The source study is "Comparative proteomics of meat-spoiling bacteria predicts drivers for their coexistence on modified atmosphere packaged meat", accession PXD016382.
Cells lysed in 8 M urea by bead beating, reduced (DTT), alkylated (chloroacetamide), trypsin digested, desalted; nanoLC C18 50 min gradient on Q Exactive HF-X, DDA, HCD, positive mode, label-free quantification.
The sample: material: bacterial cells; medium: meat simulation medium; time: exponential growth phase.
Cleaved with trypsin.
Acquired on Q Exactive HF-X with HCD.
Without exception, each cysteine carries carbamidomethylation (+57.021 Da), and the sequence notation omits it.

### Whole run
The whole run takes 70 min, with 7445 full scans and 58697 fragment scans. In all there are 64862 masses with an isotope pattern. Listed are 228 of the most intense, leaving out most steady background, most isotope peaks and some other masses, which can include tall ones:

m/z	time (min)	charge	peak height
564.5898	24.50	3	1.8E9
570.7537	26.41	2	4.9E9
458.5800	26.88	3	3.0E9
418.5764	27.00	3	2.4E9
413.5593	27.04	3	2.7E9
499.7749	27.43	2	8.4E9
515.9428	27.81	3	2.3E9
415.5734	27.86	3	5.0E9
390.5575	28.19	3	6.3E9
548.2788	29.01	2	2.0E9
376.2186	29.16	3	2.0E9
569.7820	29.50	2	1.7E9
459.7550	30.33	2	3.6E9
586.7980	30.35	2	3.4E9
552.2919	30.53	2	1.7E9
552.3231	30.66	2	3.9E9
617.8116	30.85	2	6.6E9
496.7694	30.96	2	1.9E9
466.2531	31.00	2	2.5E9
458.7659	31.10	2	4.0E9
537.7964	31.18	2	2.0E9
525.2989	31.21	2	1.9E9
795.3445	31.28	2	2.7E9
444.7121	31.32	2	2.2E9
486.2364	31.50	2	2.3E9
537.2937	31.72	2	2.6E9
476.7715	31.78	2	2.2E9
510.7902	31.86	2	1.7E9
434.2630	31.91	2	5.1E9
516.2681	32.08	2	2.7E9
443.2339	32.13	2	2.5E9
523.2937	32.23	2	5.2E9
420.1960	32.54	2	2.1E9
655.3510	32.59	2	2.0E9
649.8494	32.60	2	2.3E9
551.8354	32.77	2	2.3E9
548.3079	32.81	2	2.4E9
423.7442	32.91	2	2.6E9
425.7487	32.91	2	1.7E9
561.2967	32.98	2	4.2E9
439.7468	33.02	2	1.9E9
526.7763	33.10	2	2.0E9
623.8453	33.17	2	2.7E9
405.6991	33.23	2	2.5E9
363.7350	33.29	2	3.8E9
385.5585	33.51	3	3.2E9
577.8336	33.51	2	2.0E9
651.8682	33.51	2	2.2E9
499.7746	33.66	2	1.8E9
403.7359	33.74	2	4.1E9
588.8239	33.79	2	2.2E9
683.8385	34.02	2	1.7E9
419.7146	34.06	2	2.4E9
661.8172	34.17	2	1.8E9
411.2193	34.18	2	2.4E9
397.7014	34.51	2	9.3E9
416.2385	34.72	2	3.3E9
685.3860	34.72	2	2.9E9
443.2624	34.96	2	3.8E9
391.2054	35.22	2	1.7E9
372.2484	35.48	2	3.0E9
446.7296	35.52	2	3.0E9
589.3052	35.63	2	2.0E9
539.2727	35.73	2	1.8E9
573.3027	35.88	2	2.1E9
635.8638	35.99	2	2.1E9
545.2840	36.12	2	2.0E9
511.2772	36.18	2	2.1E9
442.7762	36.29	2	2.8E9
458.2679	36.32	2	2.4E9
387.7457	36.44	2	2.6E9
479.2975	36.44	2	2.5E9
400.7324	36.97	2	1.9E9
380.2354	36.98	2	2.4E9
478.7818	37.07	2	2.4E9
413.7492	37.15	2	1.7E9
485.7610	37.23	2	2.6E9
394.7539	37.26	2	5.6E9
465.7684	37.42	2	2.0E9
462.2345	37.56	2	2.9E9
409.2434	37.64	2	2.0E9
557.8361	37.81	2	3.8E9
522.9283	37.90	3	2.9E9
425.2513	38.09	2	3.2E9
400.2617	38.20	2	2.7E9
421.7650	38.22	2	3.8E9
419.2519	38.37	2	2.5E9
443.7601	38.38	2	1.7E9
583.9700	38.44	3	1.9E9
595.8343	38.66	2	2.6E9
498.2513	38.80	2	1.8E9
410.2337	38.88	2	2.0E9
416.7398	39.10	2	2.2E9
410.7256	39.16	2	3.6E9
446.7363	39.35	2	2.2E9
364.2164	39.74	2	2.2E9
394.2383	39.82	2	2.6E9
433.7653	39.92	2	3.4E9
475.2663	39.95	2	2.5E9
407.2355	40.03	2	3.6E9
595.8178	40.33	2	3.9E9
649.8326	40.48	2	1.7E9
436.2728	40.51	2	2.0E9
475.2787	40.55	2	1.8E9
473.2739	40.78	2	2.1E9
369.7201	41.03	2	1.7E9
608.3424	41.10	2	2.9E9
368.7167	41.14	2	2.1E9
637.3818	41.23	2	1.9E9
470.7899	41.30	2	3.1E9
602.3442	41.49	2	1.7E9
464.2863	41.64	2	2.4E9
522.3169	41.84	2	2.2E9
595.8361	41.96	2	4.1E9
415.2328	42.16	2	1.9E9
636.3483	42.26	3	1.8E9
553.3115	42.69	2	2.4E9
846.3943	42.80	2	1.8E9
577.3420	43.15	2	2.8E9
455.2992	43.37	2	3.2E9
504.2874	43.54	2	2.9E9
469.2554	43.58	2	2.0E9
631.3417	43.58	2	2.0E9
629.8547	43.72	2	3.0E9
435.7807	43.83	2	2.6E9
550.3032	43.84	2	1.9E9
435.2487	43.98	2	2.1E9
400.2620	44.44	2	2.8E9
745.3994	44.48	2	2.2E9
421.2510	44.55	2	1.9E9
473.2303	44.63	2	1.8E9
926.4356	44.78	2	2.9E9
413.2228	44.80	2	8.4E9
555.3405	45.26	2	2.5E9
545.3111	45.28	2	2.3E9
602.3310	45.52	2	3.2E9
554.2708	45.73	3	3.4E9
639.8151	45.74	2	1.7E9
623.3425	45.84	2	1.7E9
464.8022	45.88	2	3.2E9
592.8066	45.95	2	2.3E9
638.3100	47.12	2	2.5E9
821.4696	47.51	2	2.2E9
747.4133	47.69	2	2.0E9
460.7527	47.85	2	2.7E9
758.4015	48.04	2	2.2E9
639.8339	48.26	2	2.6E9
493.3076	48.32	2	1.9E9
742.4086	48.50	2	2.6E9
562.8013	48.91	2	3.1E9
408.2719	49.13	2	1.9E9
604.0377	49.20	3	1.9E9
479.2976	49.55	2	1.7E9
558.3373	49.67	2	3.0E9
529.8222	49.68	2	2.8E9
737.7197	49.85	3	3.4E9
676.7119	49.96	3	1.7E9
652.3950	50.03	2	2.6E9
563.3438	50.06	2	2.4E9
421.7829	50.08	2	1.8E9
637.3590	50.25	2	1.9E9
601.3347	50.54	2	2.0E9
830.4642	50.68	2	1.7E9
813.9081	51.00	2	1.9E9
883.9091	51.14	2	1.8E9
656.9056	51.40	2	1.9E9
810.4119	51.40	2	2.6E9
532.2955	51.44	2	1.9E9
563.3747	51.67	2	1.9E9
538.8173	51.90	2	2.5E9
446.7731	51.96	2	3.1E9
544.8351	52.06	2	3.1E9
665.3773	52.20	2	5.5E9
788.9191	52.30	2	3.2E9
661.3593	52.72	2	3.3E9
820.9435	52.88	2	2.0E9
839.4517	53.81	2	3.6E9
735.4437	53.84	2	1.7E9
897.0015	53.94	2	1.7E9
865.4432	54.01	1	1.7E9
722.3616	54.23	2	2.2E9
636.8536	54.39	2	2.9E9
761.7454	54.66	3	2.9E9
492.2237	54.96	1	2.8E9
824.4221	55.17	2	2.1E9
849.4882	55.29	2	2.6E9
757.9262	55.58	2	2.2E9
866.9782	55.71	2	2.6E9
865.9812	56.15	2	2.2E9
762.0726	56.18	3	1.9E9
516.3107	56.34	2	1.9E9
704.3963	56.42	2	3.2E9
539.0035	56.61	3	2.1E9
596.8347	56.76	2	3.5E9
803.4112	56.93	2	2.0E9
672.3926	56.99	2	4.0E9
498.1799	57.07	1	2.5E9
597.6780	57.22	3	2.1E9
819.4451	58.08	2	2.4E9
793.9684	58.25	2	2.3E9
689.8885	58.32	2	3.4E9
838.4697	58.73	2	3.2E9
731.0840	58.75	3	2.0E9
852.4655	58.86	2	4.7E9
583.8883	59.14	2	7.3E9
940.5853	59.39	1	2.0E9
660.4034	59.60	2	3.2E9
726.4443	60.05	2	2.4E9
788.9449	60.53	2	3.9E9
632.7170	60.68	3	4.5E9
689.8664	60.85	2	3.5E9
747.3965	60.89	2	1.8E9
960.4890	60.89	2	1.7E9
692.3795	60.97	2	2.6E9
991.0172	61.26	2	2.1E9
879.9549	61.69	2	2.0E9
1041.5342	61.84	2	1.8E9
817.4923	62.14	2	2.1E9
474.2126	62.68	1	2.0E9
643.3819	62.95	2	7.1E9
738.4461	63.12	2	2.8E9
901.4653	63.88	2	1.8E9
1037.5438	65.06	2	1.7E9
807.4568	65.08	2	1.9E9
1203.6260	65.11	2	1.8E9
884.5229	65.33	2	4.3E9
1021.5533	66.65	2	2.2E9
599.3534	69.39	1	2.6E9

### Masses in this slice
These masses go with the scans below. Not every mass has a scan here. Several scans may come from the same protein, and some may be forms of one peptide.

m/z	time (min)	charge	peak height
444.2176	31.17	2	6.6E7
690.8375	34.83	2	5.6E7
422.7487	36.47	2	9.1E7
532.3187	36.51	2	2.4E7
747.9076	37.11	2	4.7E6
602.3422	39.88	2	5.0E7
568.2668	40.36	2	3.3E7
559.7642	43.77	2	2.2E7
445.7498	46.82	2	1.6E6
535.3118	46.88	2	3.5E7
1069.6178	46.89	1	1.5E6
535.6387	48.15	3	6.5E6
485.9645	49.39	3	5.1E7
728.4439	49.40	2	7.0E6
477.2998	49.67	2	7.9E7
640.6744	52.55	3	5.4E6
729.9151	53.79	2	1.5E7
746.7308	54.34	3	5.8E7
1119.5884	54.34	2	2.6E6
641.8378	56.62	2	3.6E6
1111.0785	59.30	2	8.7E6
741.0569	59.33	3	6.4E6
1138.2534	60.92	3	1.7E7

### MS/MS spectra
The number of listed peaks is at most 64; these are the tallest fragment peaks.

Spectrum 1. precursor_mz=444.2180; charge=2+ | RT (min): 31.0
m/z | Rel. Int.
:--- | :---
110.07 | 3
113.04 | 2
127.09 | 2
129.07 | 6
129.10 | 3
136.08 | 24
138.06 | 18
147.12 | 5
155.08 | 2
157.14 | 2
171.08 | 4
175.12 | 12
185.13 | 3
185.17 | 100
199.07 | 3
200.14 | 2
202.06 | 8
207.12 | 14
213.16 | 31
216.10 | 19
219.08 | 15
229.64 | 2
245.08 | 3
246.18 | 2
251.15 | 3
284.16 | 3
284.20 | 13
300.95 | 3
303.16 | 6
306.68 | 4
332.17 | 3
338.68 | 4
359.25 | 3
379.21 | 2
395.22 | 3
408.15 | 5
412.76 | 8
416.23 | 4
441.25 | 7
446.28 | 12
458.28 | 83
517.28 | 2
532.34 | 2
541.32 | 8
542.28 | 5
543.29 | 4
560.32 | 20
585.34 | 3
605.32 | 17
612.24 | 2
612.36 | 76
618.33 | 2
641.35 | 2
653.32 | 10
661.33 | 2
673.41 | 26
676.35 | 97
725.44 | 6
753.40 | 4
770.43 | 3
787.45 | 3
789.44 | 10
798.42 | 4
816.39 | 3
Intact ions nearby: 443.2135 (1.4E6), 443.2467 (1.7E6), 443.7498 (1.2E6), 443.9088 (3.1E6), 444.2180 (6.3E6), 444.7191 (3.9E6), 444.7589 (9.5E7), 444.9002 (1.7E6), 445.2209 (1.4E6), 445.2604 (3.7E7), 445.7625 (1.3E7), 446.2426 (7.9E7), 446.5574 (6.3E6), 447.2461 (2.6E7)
Ion assignments: {"y1": 147.12, "y2": 246.18, "y5": 653.32, "y6": 816.39, "a2": 207.12, "immonium Y": 136.08}
Proposed sequence: AYDEYVK (highly likely)

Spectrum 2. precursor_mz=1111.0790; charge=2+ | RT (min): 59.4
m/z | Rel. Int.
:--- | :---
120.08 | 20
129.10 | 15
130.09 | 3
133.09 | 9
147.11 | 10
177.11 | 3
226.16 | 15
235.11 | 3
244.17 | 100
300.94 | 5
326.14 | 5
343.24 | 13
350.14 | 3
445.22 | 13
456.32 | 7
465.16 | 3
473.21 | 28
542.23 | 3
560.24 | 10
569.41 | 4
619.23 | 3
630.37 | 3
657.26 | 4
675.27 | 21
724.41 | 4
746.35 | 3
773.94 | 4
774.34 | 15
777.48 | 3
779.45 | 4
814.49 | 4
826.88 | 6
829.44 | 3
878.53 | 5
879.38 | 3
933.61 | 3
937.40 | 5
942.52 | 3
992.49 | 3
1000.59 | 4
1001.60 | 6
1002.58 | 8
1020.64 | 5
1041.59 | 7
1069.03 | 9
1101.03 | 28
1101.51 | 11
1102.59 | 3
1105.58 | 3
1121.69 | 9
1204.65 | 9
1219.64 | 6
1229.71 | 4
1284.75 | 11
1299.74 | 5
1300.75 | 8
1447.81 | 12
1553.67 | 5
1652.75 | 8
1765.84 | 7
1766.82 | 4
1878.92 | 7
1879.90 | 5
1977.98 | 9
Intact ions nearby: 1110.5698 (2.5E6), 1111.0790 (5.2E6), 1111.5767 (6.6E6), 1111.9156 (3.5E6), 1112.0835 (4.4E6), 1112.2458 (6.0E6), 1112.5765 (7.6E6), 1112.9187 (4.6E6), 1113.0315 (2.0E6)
Ion assignments: {"y1": 147.11, "y2": 244.17, "y3": 343.24, "y4": 456.32, "y5": 569.41, "y8": 933.61, "y9": 1020.64, "y10": 1121.69, "y11": 1284.75, "y12": 1447.81, "y12++": 724.41, "y13++": 773.94, "b3": 326.14, "b4": 473.21, "b5": 560.24, "b6": 675.27, "b7": 774.34, "b8": 937.40, "b13": 1553.67, "b14": 1652.75, "b14++": 826.88, "b15": 1765.84, "b16": 1878.92, "b17": 1977.98, "y1-H2O": 129.10, "y1-NH3": 130.09, "y2-H2O": 226.16, "b5-H2O": 542.23, "b6-H2O": 657.26, "a4": 445.22, "a7": 746.35, "internal FS": 235.11, "internal DFS": 350.14, "immonium F": 120.08}
Proposed sequence: [-17.0265]-QVDFSDVYYTSHQVILVPK (almost certain)

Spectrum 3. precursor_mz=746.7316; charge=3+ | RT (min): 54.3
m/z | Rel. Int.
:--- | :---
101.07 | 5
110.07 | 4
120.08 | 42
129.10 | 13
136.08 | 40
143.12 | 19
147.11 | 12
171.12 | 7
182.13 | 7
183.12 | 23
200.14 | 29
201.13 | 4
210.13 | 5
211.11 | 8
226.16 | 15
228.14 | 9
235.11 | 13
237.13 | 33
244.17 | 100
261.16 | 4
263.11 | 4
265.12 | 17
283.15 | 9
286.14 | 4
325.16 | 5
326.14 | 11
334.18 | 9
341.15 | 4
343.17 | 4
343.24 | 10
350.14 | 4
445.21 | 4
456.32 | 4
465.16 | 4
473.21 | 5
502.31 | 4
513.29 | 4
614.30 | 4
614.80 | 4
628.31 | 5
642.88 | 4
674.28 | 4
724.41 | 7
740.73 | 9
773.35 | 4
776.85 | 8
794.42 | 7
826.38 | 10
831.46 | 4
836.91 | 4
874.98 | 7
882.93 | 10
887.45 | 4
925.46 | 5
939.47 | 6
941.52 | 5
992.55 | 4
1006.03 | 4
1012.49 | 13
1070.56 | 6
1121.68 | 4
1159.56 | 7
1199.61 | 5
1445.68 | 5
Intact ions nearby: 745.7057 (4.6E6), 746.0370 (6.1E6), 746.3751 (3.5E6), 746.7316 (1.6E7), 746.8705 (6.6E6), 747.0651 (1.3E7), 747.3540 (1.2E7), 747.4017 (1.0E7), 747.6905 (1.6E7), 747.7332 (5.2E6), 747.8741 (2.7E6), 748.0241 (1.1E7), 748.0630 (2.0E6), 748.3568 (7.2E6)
Against scan 2, the neutral mass is about 17.03 Da heavier. Recurring here: scan 2's y1, y2, y3, y4, y10 and y12++. Shifted by that mass: that scan's b3 to 343.17.
Ion assignments: {"y1": 147.11, "y2": 244.17, "y3": 343.24, "y4": 456.32, "y10": 1121.68, "y11++": 642.88, "y12++": 724.41, "y14++": 831.46, "y15++": 874.98, "y17++": 1006.03, "b2": 228.14, "b3": 343.17, "y1-H2O": 129.10, "y2-H2O": 226.16, "y9-NH3++": 502.31, "b2-H2O": 210.13, "b2-NH3": 211.11, "b3-H2O": 325.16, "b3-NH3": 326.14, "b4-NH3": 473.21, "b6-H2O": 674.28, "b7-H2O": 773.35, "b13-H2O++": 776.85, "b14-H2O++": 826.38, "b15-H2O++": 882.93, "b16-H2O++": 939.47, "a1": 101.07, "a2": 200.14, "p-H2O+++": 740.73, "internal FS": 235.11, "internal DF": 263.11, "internal DFS": 350.14, "immonium H": 110.07, "immonium F": 120.08, "immonium Y": 136.08}
Proposed sequence: QVDFSDVYYTSHQVILVPK (almost certain)
Probably co-isolated: TYMTAAGVDMEETVLDTAGHK (3+, m/z 747.35): b2 265.12, y5 513.29, y6 628.31, y9 941.52, y10 1070.56, y11 1199.61, y13 1445.68

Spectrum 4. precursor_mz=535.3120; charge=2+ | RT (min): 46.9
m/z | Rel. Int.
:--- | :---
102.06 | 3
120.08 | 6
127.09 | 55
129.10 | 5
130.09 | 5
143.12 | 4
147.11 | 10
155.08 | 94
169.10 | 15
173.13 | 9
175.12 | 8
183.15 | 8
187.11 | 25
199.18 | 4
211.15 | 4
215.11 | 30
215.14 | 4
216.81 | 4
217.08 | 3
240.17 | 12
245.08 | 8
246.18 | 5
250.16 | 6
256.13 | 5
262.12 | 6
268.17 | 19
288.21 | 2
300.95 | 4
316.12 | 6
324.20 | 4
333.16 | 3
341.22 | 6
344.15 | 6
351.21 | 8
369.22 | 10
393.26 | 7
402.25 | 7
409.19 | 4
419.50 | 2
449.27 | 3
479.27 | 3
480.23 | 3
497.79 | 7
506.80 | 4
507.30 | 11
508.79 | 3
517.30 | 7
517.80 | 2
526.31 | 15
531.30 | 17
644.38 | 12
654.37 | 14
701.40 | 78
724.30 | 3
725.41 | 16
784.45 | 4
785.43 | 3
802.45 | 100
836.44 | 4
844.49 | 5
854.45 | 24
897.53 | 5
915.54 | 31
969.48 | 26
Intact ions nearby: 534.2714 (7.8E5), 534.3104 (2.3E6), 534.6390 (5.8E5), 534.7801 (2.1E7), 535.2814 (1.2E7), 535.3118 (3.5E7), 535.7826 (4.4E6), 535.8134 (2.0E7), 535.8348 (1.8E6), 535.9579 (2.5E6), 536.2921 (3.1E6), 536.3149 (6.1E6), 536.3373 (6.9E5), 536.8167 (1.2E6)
Ion assignments: {"y1": 175.12, "y2": 288.21, "y3": 402.25, "y4": 531.30, "y5": 644.38, "y6": 701.40, "y6++": 351.21, "y7": 802.45, "y8": 915.54, "y9++": 506.80, "b2": 155.08, "b3": 268.17, "b4": 369.22, "y7-H2O": 784.45, "y7-NH3": 785.43, "y8-H2O": 897.53, "y8-H2O++": 449.27, "y9-H2O++": 497.79, "b3-H2O": 250.16, "a2": 127.09, "a3": 240.17, "a4": 341.22, "p-H2O++": 526.31, "internal PL-CO": 183.15, "internal PL": 211.15, "internal LT": 215.14, "immonium E": 102.06}
Proposed sequence: GPLTGLENIR (almost certain)

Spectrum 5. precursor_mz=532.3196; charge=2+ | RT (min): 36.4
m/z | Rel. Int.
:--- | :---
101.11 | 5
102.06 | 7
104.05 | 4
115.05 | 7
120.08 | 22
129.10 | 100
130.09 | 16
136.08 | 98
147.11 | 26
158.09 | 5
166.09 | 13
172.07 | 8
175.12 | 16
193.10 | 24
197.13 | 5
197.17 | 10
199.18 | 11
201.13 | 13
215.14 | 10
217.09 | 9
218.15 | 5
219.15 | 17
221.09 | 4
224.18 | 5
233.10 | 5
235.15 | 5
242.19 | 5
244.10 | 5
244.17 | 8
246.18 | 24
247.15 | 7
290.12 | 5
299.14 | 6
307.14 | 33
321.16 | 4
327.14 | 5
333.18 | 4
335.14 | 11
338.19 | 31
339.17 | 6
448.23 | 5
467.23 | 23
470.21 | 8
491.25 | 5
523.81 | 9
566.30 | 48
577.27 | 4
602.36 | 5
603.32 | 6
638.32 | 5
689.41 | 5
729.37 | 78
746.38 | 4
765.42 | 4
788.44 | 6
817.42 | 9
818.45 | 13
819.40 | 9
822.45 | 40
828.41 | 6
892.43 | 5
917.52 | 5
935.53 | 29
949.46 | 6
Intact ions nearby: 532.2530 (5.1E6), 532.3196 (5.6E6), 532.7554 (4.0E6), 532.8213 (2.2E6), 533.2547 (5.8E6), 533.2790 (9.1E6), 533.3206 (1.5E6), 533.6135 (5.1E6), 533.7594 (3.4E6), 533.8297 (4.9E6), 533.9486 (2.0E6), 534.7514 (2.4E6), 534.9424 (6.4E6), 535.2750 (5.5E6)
Ion assignments: {"y1": 147.11, "y2": 246.18, "y5": 602.36, "y6": 765.42, "y7": 822.45, "y8": 935.53, "b2": 242.19, "b6": 689.41, "b7": 818.45, "b8": 917.52, "y1-H2O": 129.10, "y1-NH3": 130.09, "b2-H2O": 224.18, "a1": 101.11, "p-NH3++": 523.81, "internal LGYN": 448.23, "immonium E": 102.06, "immonium Y": 136.08}
Proposed sequence: KLGYNLEVK (almost certain)
Probably co-isolated: GGGYYVEYR (2+, m/z 532.25): b2 115.05, b3 172.07, y1 175.12, b4 335.14, y2 338.19, y3 467.23, y4 566.30, y5 729.37, y6 892.43

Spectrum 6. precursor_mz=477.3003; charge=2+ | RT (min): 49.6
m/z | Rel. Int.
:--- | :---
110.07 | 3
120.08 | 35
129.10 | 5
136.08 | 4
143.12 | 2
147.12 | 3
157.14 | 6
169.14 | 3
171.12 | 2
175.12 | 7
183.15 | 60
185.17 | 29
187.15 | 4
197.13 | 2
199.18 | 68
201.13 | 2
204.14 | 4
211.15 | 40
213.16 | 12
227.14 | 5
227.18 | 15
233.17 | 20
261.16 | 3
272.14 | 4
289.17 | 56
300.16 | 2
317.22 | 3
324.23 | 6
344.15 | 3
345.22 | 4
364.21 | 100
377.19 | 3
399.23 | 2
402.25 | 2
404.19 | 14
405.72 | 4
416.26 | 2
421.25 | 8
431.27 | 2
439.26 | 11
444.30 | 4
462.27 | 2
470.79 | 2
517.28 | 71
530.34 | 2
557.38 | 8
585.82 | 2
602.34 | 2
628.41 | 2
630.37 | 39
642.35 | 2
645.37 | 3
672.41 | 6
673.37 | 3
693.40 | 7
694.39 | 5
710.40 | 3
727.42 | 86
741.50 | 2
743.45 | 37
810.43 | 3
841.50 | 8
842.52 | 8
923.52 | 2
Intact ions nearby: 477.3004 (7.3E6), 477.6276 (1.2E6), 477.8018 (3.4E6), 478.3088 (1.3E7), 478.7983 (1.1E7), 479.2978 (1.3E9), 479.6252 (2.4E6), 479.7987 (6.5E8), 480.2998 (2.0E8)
Ion assignments: {"y1": 175.12, "y2": 289.17, "y3": 404.19, "y4": 517.28, "y5": 630.37, "y6": 727.42, "y6++": 364.21, "b2": 227.18, "b3": 324.23, "y2-NH3": 272.14, "y6-NH3": 710.40, "a2": 199.18, "internal IP-CO": 183.15, "internal IP": 211.15, "internal PLID": 439.26}
Proposed sequence: LIPLIDNR (almost certain)

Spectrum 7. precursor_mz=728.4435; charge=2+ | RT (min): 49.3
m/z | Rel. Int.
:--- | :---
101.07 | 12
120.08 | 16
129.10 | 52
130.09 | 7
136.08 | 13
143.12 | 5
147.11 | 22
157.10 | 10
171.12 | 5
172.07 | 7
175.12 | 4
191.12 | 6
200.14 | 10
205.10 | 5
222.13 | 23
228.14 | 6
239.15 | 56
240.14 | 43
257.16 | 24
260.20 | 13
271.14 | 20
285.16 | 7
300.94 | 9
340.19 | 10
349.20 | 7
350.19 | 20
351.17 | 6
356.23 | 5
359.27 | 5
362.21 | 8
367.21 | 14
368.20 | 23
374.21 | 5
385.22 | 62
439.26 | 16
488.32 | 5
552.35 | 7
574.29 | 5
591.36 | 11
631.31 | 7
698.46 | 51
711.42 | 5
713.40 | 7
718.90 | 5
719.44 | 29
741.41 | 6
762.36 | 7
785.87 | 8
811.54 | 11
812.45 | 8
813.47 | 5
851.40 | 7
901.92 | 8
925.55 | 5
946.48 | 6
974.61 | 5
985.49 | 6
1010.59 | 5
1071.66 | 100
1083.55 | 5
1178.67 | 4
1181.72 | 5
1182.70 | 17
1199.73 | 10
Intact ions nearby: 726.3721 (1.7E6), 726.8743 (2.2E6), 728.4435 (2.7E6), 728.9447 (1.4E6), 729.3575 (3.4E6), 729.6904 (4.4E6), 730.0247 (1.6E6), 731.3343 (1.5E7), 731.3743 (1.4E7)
Ion assignments: {"y1": 147.11, "y2": 260.20, "y3": 359.27, "y4": 488.32, "y6": 698.46, "y7": 811.54, "y8": 974.61, "y9": 1071.66, "y10": 1199.73, "b2": 257.16, "b3": 385.22, "y1-H2O": 129.10, "y1-NH3": 130.09, "y10-H2O": 1181.72, "y10-NH3": 1182.70, "y10-H2O++": 591.36, "b2-H2O": 239.15, "b2-NH3": 240.14, "b3-H2O": 367.21, "b3-NH3": 368.20, "b6-NH3": 741.41, "b10-H2O": 1178.67, "a1": 101.07, "p-H2O++": 719.44, "internal PLE": 340.19, "internal PLEV": 439.26, "internal PLEVI": 552.35, "internal PYLPLE": 713.40, "immonium Y": 136.08}
Proposed sequence: QKQPYLPLEVIK (almost certain)

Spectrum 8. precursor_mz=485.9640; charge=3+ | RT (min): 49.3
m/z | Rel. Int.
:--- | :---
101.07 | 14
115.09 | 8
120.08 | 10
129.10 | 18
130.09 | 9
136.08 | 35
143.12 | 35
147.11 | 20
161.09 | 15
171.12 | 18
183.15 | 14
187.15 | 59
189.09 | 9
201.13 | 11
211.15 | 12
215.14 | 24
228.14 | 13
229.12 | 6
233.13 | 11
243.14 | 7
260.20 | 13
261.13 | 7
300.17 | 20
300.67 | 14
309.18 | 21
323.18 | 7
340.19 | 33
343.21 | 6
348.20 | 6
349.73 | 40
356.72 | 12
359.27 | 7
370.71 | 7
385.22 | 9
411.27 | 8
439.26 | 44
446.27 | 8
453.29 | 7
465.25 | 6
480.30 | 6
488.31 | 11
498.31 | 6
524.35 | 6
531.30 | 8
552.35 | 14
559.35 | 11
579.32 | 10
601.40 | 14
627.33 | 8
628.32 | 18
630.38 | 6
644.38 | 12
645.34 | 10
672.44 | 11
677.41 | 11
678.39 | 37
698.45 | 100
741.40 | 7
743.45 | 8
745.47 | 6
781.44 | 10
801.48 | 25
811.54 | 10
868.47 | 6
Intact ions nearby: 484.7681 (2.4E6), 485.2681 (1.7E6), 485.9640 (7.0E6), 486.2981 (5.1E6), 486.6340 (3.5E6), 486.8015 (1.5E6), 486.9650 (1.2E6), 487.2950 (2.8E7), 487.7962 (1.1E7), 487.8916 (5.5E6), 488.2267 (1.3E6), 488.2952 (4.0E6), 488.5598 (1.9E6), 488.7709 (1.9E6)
Same neutral mass as scan 7, at another charge and at about the same time. The peaks in common include scan 7's b3, y1, y2, y3, y4, y6 and y7.
Ion assignments: {"y1": 147.11, "y2": 260.20, "y3": 359.27, "y4": 488.31, "y5": 601.40, "y6": 698.45, "y6++": 349.73, "y7": 811.54, "b3": 385.22, "b5": 645.34, "b5++": 323.18, "y1-H2O": 129.10, "y1-NH3": 130.09, "b2-H2O++": 120.08, "b4-NH3": 465.25, "b4-NH3++": 233.13, "b5-H2O": 627.33, "b5-NH3": 628.32, "b6-NH3": 741.40, "b6-H2O++": 370.71, "a1": 101.07, "internal PLE": 340.19, "internal PLEV": 439.26, "internal PLEVI": 552.35, "immonium Y": 136.08}
Proposed sequence: QKQPYLPLEVIK (almost certain)
Probably co-isolated: AVELLLEGK (2+, m/z 486.30): b2 171.12, y4 446.27, y5 559.35, y6 672.44, y7 801.48

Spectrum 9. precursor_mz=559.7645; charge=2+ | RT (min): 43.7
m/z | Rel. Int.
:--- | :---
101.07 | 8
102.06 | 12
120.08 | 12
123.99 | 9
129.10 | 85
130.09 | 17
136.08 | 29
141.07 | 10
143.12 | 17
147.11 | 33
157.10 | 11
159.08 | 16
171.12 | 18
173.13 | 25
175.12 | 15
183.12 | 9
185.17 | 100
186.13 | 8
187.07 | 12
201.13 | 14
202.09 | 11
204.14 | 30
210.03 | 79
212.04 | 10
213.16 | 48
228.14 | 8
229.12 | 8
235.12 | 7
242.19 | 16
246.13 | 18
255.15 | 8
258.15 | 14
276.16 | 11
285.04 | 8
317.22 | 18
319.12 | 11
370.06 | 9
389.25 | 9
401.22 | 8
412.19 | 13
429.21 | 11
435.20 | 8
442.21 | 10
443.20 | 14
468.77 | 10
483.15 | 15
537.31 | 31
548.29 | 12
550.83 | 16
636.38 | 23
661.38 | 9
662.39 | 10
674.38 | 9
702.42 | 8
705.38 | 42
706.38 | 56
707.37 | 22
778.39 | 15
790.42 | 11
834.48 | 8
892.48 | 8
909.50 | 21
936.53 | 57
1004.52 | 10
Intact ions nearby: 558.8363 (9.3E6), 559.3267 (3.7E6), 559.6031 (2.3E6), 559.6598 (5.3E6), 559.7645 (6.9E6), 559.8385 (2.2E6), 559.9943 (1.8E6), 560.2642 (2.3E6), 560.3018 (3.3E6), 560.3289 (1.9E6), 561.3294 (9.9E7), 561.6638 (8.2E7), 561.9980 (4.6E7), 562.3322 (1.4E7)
Ion assignments: {"y1": 147.11, "y1-NH3": 130.09, "a2": 246.13, "immonium Y": 136.08}
Proposed sequence: CLM[+15.9949]LGYSMK (about even); CLMLGYSM[+15.9949]K (less likely)
Same sequence; the site is what is uncertain.

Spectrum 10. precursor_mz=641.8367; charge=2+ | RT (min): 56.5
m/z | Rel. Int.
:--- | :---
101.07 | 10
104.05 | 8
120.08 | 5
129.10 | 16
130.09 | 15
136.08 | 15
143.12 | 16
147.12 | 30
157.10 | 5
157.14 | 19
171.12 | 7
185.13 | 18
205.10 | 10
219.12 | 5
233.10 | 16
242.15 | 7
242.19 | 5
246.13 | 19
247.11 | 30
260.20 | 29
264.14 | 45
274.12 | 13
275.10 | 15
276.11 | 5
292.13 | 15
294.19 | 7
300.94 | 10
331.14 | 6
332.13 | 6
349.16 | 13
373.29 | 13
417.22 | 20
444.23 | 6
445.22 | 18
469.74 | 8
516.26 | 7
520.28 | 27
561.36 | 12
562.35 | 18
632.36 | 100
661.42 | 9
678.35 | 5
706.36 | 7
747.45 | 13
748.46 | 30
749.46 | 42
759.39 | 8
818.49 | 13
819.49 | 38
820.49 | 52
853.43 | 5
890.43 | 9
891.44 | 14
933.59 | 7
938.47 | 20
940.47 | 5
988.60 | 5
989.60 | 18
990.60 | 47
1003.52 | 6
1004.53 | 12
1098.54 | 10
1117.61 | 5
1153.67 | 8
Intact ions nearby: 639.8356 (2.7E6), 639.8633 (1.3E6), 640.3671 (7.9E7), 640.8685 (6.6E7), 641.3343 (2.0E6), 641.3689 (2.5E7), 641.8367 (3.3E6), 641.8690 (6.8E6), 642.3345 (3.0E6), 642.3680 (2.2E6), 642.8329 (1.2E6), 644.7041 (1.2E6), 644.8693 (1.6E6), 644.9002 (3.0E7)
Ion assignments: {"y1": 147.12, "y2": 294.19, "y4": 520.28, "y5": 706.36, "y6": 853.43, "y7": 940.47, "y9": 1098.54, "b2": 185.13, "b3": 242.15, "y1-H2O": 129.10, "y1-NH3": 130.09, "a2": 157.14, "immonium F": 120.08}
Proposed sequence: LAGTSFWPEFK (almost certain)
Probably co-isolated: QYGLASVGMILK (2+, m/z 640.37): y2 260.20, b2 292.13, b3 349.16, y3 373.29, y7 747.45, y8 818.49, y10 988.60

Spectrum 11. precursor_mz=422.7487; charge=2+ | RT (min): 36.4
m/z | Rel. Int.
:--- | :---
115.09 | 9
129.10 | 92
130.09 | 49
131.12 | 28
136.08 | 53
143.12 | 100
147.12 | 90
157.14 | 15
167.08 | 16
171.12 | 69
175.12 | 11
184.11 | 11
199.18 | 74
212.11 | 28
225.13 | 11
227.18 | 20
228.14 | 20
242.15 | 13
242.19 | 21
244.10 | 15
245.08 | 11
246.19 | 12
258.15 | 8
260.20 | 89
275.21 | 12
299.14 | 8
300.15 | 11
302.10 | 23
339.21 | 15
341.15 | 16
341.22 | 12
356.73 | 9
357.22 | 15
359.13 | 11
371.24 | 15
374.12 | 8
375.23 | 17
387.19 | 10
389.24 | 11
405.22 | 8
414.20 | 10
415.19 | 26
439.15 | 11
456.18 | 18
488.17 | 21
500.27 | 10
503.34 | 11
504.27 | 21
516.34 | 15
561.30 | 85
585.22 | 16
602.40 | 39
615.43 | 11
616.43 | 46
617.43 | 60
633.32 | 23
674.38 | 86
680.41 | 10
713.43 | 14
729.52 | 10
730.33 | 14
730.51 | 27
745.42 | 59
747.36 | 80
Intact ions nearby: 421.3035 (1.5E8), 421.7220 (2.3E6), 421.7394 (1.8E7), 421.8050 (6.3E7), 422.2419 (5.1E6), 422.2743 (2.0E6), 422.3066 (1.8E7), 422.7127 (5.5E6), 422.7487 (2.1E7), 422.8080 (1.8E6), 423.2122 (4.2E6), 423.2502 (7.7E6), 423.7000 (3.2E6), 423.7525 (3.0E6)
Ion assignments: {"y1": 147.12, "y2": 260.20, "y3": 375.23, "y4": 504.27, "y5": 561.30, "y6": 674.38, "y7": 745.42, "b2": 171.12, "b4": 341.22, "y1-H2O": 129.10, "y1-NH3": 130.09, "y2-H2O": 242.19, "y3-H2O": 357.22, "a2": 143.12, "internal AIG": 242.15, "internal GED": 302.10, "internal IGED": 415.19}
Proposed sequence: VAIGEDLK (about even); VALGEDLK (about even)
Mass alone cannot separate the I and L versions.

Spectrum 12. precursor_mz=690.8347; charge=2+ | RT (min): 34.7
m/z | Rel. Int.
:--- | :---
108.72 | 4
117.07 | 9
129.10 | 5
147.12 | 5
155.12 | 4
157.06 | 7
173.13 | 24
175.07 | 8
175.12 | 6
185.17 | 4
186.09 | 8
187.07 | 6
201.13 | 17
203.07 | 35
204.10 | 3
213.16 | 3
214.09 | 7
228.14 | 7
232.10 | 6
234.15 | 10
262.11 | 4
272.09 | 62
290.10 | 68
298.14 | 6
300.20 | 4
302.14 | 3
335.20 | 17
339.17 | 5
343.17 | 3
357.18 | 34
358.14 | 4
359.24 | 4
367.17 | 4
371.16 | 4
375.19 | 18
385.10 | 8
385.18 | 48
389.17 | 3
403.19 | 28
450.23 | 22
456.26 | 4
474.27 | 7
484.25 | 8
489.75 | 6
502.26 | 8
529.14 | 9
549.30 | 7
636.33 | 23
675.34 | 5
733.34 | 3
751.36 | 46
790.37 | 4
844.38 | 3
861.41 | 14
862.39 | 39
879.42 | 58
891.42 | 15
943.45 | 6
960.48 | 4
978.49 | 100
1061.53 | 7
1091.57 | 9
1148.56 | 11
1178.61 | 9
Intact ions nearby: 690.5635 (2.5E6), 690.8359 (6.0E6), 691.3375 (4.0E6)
Ion assignments: {"y1": 147.12, "y2": 234.15, "y3": 335.20, "y4": 450.23, "y5": 549.30, "y6": 636.33, "y7": 751.36, "y8": 879.42, "y9": 978.49, "y9++": 489.75, "y10": 1091.57, "y11": 1178.61, "b2": 203.07, "b3": 290.10, "b4": 403.19, "b5": 502.26, "y1-H2O": 129.10, "y7-H2O": 733.34, "y8-H2O": 861.41, "y8-NH3": 862.39, "y9-H2O": 960.48, "b3-H2O": 272.09, "b4-H2O": 385.18, "b5-H2O": 484.25, "a2": 175.07, "a3": 262.11, "a4": 375.19, "a5": 474.27, "internal SI-CO": 173.13, "internal IV-CO": 185.17, "internal SI": 201.13, "internal IV": 213.16, "internal VQ": 228.14, "internal SIV": 300.20, "internal DSV": 302.14, "internal VQD": 343.17}
Proposed sequence: SDSIVQDSVDTSK (highly likely)

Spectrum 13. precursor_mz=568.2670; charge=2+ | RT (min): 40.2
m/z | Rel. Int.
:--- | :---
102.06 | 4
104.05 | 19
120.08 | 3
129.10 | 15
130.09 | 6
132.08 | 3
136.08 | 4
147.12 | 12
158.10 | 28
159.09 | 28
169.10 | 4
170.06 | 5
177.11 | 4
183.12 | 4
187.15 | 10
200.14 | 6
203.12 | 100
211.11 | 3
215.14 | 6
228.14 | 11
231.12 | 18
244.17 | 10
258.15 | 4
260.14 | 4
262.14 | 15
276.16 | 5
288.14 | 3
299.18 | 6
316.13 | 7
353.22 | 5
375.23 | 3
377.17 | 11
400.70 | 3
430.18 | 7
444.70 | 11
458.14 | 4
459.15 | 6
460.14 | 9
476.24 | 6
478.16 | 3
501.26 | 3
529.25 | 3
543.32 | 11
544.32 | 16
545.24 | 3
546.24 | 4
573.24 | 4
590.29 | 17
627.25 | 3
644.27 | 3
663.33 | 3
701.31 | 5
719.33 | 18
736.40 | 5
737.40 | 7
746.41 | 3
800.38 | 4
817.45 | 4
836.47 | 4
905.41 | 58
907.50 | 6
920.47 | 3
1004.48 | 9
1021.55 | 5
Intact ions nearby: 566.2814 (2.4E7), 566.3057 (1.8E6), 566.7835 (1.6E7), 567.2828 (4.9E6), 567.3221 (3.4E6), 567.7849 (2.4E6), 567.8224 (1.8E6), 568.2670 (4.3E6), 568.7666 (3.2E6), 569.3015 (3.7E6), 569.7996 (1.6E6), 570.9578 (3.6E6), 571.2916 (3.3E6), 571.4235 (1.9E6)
Ion assignments: {"y1": 147.12, "y2": 262.14, "y3": 377.17, "y4": 476.24, "y5": 590.29, "y6": 719.33, "y7": 905.41, "y8": 1004.48, "b2": 231.12, "b4": 546.24, "y1-H2O": 129.10, "y1-NH3": 130.09, "y7-NH3++": 444.70, "a2": 203.12, "internal WE-CO": 288.14, "internal WE": 316.13, "internal WEN": 430.18, "internal VWEN": 529.25, "immonium E": 102.06, "immonium M": 104.05, "immonium W": 159.09}
Proposed sequence: MVWENVDDK (almost certain)

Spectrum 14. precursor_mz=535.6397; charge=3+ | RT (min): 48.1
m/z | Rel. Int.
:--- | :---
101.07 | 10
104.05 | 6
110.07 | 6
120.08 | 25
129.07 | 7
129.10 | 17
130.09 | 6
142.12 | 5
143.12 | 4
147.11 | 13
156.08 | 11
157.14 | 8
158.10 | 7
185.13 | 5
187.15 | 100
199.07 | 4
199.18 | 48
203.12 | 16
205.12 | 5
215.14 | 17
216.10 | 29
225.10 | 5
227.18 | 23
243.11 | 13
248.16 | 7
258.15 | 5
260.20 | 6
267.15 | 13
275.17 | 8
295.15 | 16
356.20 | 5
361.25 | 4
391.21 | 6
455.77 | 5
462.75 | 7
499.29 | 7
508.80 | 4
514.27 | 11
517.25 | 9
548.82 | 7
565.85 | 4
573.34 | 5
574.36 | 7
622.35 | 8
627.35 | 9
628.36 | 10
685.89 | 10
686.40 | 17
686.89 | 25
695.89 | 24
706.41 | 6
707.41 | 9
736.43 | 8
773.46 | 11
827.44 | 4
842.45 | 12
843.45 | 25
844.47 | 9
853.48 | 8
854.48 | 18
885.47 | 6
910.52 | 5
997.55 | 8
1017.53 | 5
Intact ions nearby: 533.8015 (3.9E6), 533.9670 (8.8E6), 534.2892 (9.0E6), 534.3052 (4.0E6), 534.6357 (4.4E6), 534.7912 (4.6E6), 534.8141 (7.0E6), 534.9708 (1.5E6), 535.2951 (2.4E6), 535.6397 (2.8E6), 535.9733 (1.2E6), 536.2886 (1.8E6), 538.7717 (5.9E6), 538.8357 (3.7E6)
Ion assignments: {"y1": 147.11, "y2": 275.17, "y5": 573.34, "y7": 773.46, "y8": 910.52, "y8++": 455.77, "y9": 997.55, "y9++": 499.29, "y10++": 548.82, "y11++": 622.35, "y12++": 695.89, "b2": 215.14, "y1-H2O": 129.10, "y1-NH3": 130.09, "y2-NH3": 258.15, "a2": 187.15, "internal QVQ": 356.20, "immonium Q": 101.07, "immonium H": 110.07, "immonium F": 120.08}
Proposed sequence: TIFFVSHSLAQVQK (almost certain)

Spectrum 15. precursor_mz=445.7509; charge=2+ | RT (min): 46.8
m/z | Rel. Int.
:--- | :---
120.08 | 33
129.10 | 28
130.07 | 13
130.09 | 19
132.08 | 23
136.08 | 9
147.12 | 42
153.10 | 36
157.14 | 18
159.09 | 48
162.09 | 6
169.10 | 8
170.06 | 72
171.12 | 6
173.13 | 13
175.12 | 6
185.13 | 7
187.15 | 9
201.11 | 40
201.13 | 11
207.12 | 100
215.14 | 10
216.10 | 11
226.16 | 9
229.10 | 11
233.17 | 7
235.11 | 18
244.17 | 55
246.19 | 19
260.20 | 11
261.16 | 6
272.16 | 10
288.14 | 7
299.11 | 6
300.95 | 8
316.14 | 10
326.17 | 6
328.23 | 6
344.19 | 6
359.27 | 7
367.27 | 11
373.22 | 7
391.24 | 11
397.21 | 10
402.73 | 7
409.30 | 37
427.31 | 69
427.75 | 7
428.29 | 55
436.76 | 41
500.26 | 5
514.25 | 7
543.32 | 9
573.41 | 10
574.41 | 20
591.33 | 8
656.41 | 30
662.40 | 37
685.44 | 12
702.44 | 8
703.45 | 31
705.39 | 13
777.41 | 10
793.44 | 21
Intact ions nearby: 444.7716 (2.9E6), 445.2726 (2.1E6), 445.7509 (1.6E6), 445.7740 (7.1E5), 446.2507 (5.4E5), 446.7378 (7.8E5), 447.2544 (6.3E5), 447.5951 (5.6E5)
Ion assignments: {"y1": 147.12, "y2": 244.17, "y3": 391.24, "y6": 662.40, "y7": 793.44, "b2": 229.10, "b3": 316.14, "b5": 500.26, "y1-H2O": 129.10, "y1-NH3": 130.09, "y2-H2O": 226.16, "a2": 201.11, "a3": 288.14, "internal SIA": 272.16, "immonium F": 120.08}
Proposed sequence: PMSIAFPK (almost certain)

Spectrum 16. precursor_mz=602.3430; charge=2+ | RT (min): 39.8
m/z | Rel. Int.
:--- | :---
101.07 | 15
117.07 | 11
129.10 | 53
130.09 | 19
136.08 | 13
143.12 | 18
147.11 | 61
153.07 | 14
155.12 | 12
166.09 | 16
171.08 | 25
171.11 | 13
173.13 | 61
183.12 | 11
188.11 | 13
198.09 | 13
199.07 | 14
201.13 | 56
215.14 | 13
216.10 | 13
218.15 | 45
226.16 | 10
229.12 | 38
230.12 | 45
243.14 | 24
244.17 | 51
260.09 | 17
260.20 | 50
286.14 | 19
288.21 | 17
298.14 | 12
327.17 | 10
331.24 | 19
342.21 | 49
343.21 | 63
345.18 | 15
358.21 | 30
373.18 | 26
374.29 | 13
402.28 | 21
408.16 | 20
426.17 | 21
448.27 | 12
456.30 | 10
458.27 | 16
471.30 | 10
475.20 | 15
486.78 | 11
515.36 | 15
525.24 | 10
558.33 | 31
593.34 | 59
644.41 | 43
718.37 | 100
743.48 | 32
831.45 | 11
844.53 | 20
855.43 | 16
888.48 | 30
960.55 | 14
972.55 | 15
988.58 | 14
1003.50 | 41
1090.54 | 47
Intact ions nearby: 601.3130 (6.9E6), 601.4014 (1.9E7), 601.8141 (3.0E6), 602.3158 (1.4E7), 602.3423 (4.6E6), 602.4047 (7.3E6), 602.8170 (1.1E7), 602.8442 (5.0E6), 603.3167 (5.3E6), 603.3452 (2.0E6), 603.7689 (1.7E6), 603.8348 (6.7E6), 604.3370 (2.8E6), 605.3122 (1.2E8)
Ion assignments: {"y1": 147.11, "y2": 218.15, "y3": 331.24, "y4": 402.28, "y5": 515.36, "y6": 644.41, "y7": 743.48, "y8": 844.53, "y10": 988.58, "b2": 216.10, "y1-H2O": 129.10, "y1-NH3": 130.09, "y2-NH3": 201.13, "b2-H2O": 198.09, "b2-NH3": 199.07, "b9-H2O": 855.43, "a1": 101.07, "a2": 188.11, "p-H2O++": 593.34, "internal VEI": 342.21, "internal GSTV": 345.18}
Proposed sequence: QSGSTVEIAIAK (almost certain)

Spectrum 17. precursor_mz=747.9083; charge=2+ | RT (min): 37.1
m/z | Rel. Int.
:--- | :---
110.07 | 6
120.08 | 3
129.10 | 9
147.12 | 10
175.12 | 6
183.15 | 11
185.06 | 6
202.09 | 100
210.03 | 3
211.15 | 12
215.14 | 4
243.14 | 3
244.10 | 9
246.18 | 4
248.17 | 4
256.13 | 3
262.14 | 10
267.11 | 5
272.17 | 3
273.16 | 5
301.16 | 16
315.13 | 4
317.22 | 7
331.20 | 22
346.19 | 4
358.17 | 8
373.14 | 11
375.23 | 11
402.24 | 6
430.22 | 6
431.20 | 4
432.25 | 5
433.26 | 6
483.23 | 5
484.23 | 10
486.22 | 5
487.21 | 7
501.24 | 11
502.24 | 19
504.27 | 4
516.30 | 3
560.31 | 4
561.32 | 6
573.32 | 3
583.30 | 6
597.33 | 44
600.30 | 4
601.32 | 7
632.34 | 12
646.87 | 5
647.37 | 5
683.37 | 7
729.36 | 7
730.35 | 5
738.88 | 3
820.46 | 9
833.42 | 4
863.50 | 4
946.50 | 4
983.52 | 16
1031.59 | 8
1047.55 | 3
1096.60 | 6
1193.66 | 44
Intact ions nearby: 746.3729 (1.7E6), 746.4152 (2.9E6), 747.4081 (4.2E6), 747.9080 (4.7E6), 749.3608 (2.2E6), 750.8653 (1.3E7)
Ion assignments: {"y1": 147.12, "y2": 248.17, "y7": 820.46, "y8": 983.52, "y9": 1096.60, "y10": 1193.66, "y10++": 597.33, "y11++": 646.87, "b2": 202.09, "b3": 301.16, "y1-H2O": 129.10, "b2-NH3": 185.06, "a3": 273.16, "internal PL-CO": 183.15, "internal PL": 211.15, "internal LT": 215.14, "y11++ 13C": 647.37}
Proposed sequence: SNVPLYSDEKLTK isolated at M+1 (almost certain)

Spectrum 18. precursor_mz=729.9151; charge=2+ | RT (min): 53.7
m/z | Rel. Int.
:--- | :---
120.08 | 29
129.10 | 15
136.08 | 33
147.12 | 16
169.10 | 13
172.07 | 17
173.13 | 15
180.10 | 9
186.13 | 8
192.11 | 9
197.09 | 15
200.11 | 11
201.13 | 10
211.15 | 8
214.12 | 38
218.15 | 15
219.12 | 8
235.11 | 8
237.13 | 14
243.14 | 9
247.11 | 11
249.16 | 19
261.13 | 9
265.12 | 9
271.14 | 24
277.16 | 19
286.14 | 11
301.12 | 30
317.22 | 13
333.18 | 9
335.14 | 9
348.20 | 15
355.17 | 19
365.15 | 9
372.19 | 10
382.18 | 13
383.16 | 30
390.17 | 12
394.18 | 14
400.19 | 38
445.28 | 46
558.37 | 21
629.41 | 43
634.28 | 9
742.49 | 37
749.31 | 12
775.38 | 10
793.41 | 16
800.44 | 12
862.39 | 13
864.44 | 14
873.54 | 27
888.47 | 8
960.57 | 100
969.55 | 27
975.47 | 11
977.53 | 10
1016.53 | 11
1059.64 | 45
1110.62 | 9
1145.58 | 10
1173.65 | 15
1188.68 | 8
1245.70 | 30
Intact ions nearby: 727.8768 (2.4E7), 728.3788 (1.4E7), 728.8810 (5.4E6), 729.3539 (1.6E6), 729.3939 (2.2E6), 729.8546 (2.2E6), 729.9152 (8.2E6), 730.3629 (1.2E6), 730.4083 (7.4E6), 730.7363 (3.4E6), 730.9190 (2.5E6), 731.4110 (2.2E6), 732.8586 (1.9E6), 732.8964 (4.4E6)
Ion assignments: {"y1": 147.12, "y3": 317.22, "y5": 445.28, "y6": 558.37, "y7": 629.41, "y8": 742.49, "y9": 873.54, "y10": 960.57, "y11": 1059.64, "y12": 1188.68, "y13": 1245.70, "b2": 214.12, "b3": 271.14, "b4": 400.19, "y1-H2O": 129.10, "b2-NH3": 197.09, "b4-H2O": 382.18, "b4-NH3": 383.16, "a2": 186.13, "a4": 372.19, "internal NG": 172.07, "internal GEV": 286.14, "internal NGE": 301.12}
Proposed sequence: VNGEVSMIAIGAGLK (almost certain)
Probably co-isolated: IYALEPLESPVLAGGNPSPHK (3+, m/z 730.40): b2 277.16, b3 348.20, y8 793.41, y9 864.44, y10 977.53, y12 1173.65

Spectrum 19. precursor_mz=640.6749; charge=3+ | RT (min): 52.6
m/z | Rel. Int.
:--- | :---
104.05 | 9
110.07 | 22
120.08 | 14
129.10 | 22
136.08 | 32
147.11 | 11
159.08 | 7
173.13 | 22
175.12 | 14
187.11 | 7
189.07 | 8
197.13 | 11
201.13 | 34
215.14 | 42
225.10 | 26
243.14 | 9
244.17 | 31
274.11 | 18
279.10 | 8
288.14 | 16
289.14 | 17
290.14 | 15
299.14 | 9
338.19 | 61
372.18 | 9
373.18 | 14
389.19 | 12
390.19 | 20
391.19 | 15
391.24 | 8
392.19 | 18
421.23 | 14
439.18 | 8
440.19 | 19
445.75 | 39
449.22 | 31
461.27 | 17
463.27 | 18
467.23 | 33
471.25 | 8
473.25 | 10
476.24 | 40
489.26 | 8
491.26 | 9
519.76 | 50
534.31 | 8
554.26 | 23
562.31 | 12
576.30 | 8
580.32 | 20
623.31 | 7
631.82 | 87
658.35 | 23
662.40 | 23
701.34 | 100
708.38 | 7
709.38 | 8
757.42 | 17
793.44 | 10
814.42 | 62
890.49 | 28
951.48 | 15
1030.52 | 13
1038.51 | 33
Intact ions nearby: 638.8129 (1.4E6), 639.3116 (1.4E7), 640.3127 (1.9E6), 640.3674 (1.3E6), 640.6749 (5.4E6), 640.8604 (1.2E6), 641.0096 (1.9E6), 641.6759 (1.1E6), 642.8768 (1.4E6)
Compared with scan 15, this peptide measures about 1029.52 Da heavier. Shared peaks include that scan's y1, y2, y3, y6 and y7.
Ion assignments: {"y1": 147.11, "y2": 244.17, "y3": 391.24, "y6": 662.40, "y7": 793.44, "y8": 890.49, "y8++": 445.75, "b6": 658.35, "b7": 757.42, "b10": 1030.52, "y1-H2O": 129.10, "b8-NH3++": 421.23, "internal TGD": 274.11, "internal VTGD": 373.18, "immonium M": 104.05, "immonium F": 120.08}
Proposed sequence: IKDDSVVTGDPMSIAFPK (highly likely)

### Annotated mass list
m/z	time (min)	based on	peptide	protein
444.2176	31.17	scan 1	AYDEYVK	Teichoic acid ABC transporter ATP-binding protein (A0A1D2LZJ6)
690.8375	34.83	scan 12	SDSIVQDSVDTSK	Teichoic acid ABC transporter ATP-binding protein (A0A1D2LZJ6)
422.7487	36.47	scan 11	VAIGEDLK (I or L uncertain)	Teichoic acid ABC transporter ATP-binding protein (A0A1D2LZJ6)
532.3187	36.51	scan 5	KLGYNLEVK	ABC transporter substrate-binding protein (A0A291KJL6)
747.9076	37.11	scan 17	SNVPLYSDEKLTK isolated at M+1	Teichoic acid ABC transporter ATP-binding protein (A0A1D2LZJ6)
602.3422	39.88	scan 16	QSGSTVEIAIAK	Teichoic acid ABC transporter ATP-binding protein (A0A1D2LZJ6)
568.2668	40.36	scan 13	MVWENVDDK	Teichoic acid ABC transporter ATP-binding protein (A0A1D2LZJ6)
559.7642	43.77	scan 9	CLM[+15.9949]LGYSMK (only a guess)	Teichoic acid ABC transporter ATP-binding protein (A0A1D2LZJ6), if the peptide is right
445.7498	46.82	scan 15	PMSIAFPK	ABC transporter substrate-binding protein (A0A291KJL6)
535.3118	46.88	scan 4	GPLTGLENIR	Teichoic acid ABC transporter ATP-binding protein (A0A1D2LZJ6)
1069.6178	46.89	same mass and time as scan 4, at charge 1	GPLTGLENIR	Teichoic acid ABC transporter ATP-binding protein (A0A1D2LZJ6)
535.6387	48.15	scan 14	TIFFVSHSLAQVQK	Teichoic acid ABC transporter ATP-binding protein (A0A1D2LZJ6)
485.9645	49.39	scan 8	QKQPYLPLEVIK	Teichoic acid ABC transporter ATP-binding protein (A0A1D2LZJ6)
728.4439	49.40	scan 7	QKQPYLPLEVIK	Teichoic acid ABC transporter ATP-binding protein (A0A1D2LZJ6)
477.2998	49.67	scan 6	LIPLIDNR	Teichoic acid ABC transporter ATP-binding protein (A0A1D2LZJ6)
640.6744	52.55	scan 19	IKDDSVVTGDPMSIAFPK	ABC transporter substrate-binding protein (A0A291KJL6)
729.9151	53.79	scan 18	VNGEVSMIAIGAGLK	Teichoic acid ABC transporter ATP-binding protein (A0A1D2LZJ6)
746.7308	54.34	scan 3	QVDFSDVYYTSHQVILVPK	ABC transporter substrate-binding protein (A0A291KJL6)
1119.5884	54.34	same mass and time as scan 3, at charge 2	QVDFSDVYYTSHQVILVPK	ABC transporter substrate-binding protein (A0A291KJL6)
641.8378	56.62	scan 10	LAGTSFWPEFK	LD-carboxypeptidase (A0A1D2LEM5)
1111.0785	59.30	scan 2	[-17.0265]-QVDFSDVYYTSHQVILVPK	ABC transporter substrate-binding protein (A0A291KJL6)
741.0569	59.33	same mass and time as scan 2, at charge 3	[-17.0265]-QVDFSDVYYTSHQVILVPK	ABC transporter substrate-binding protein (A0A291KJL6)
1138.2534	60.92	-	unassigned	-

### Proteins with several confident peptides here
- Scans 1, 4, 6, 7, 8, 11, 12, 13, 14, 16, 17 and 18: 11 peptides of Teichoic acid ABC transporter ATP-binding protein (CNY62_01045, A0A1D2LZJ6). These scans cover residues 83-107, 195-208, 233-239, 260-271, 342-350, 356-368, 374-381, 385-396 and 410-430 of its 534 residues. Scan 9 may belong here too.
- Scans 2, 3, 5, 15 and 19: 4 peptides of ABC transporter substrate-binding protein (CNY62_03430, A0A291KJL6). These scans cover residues 74-82, 114-132 and 213-230 of its 264 residues.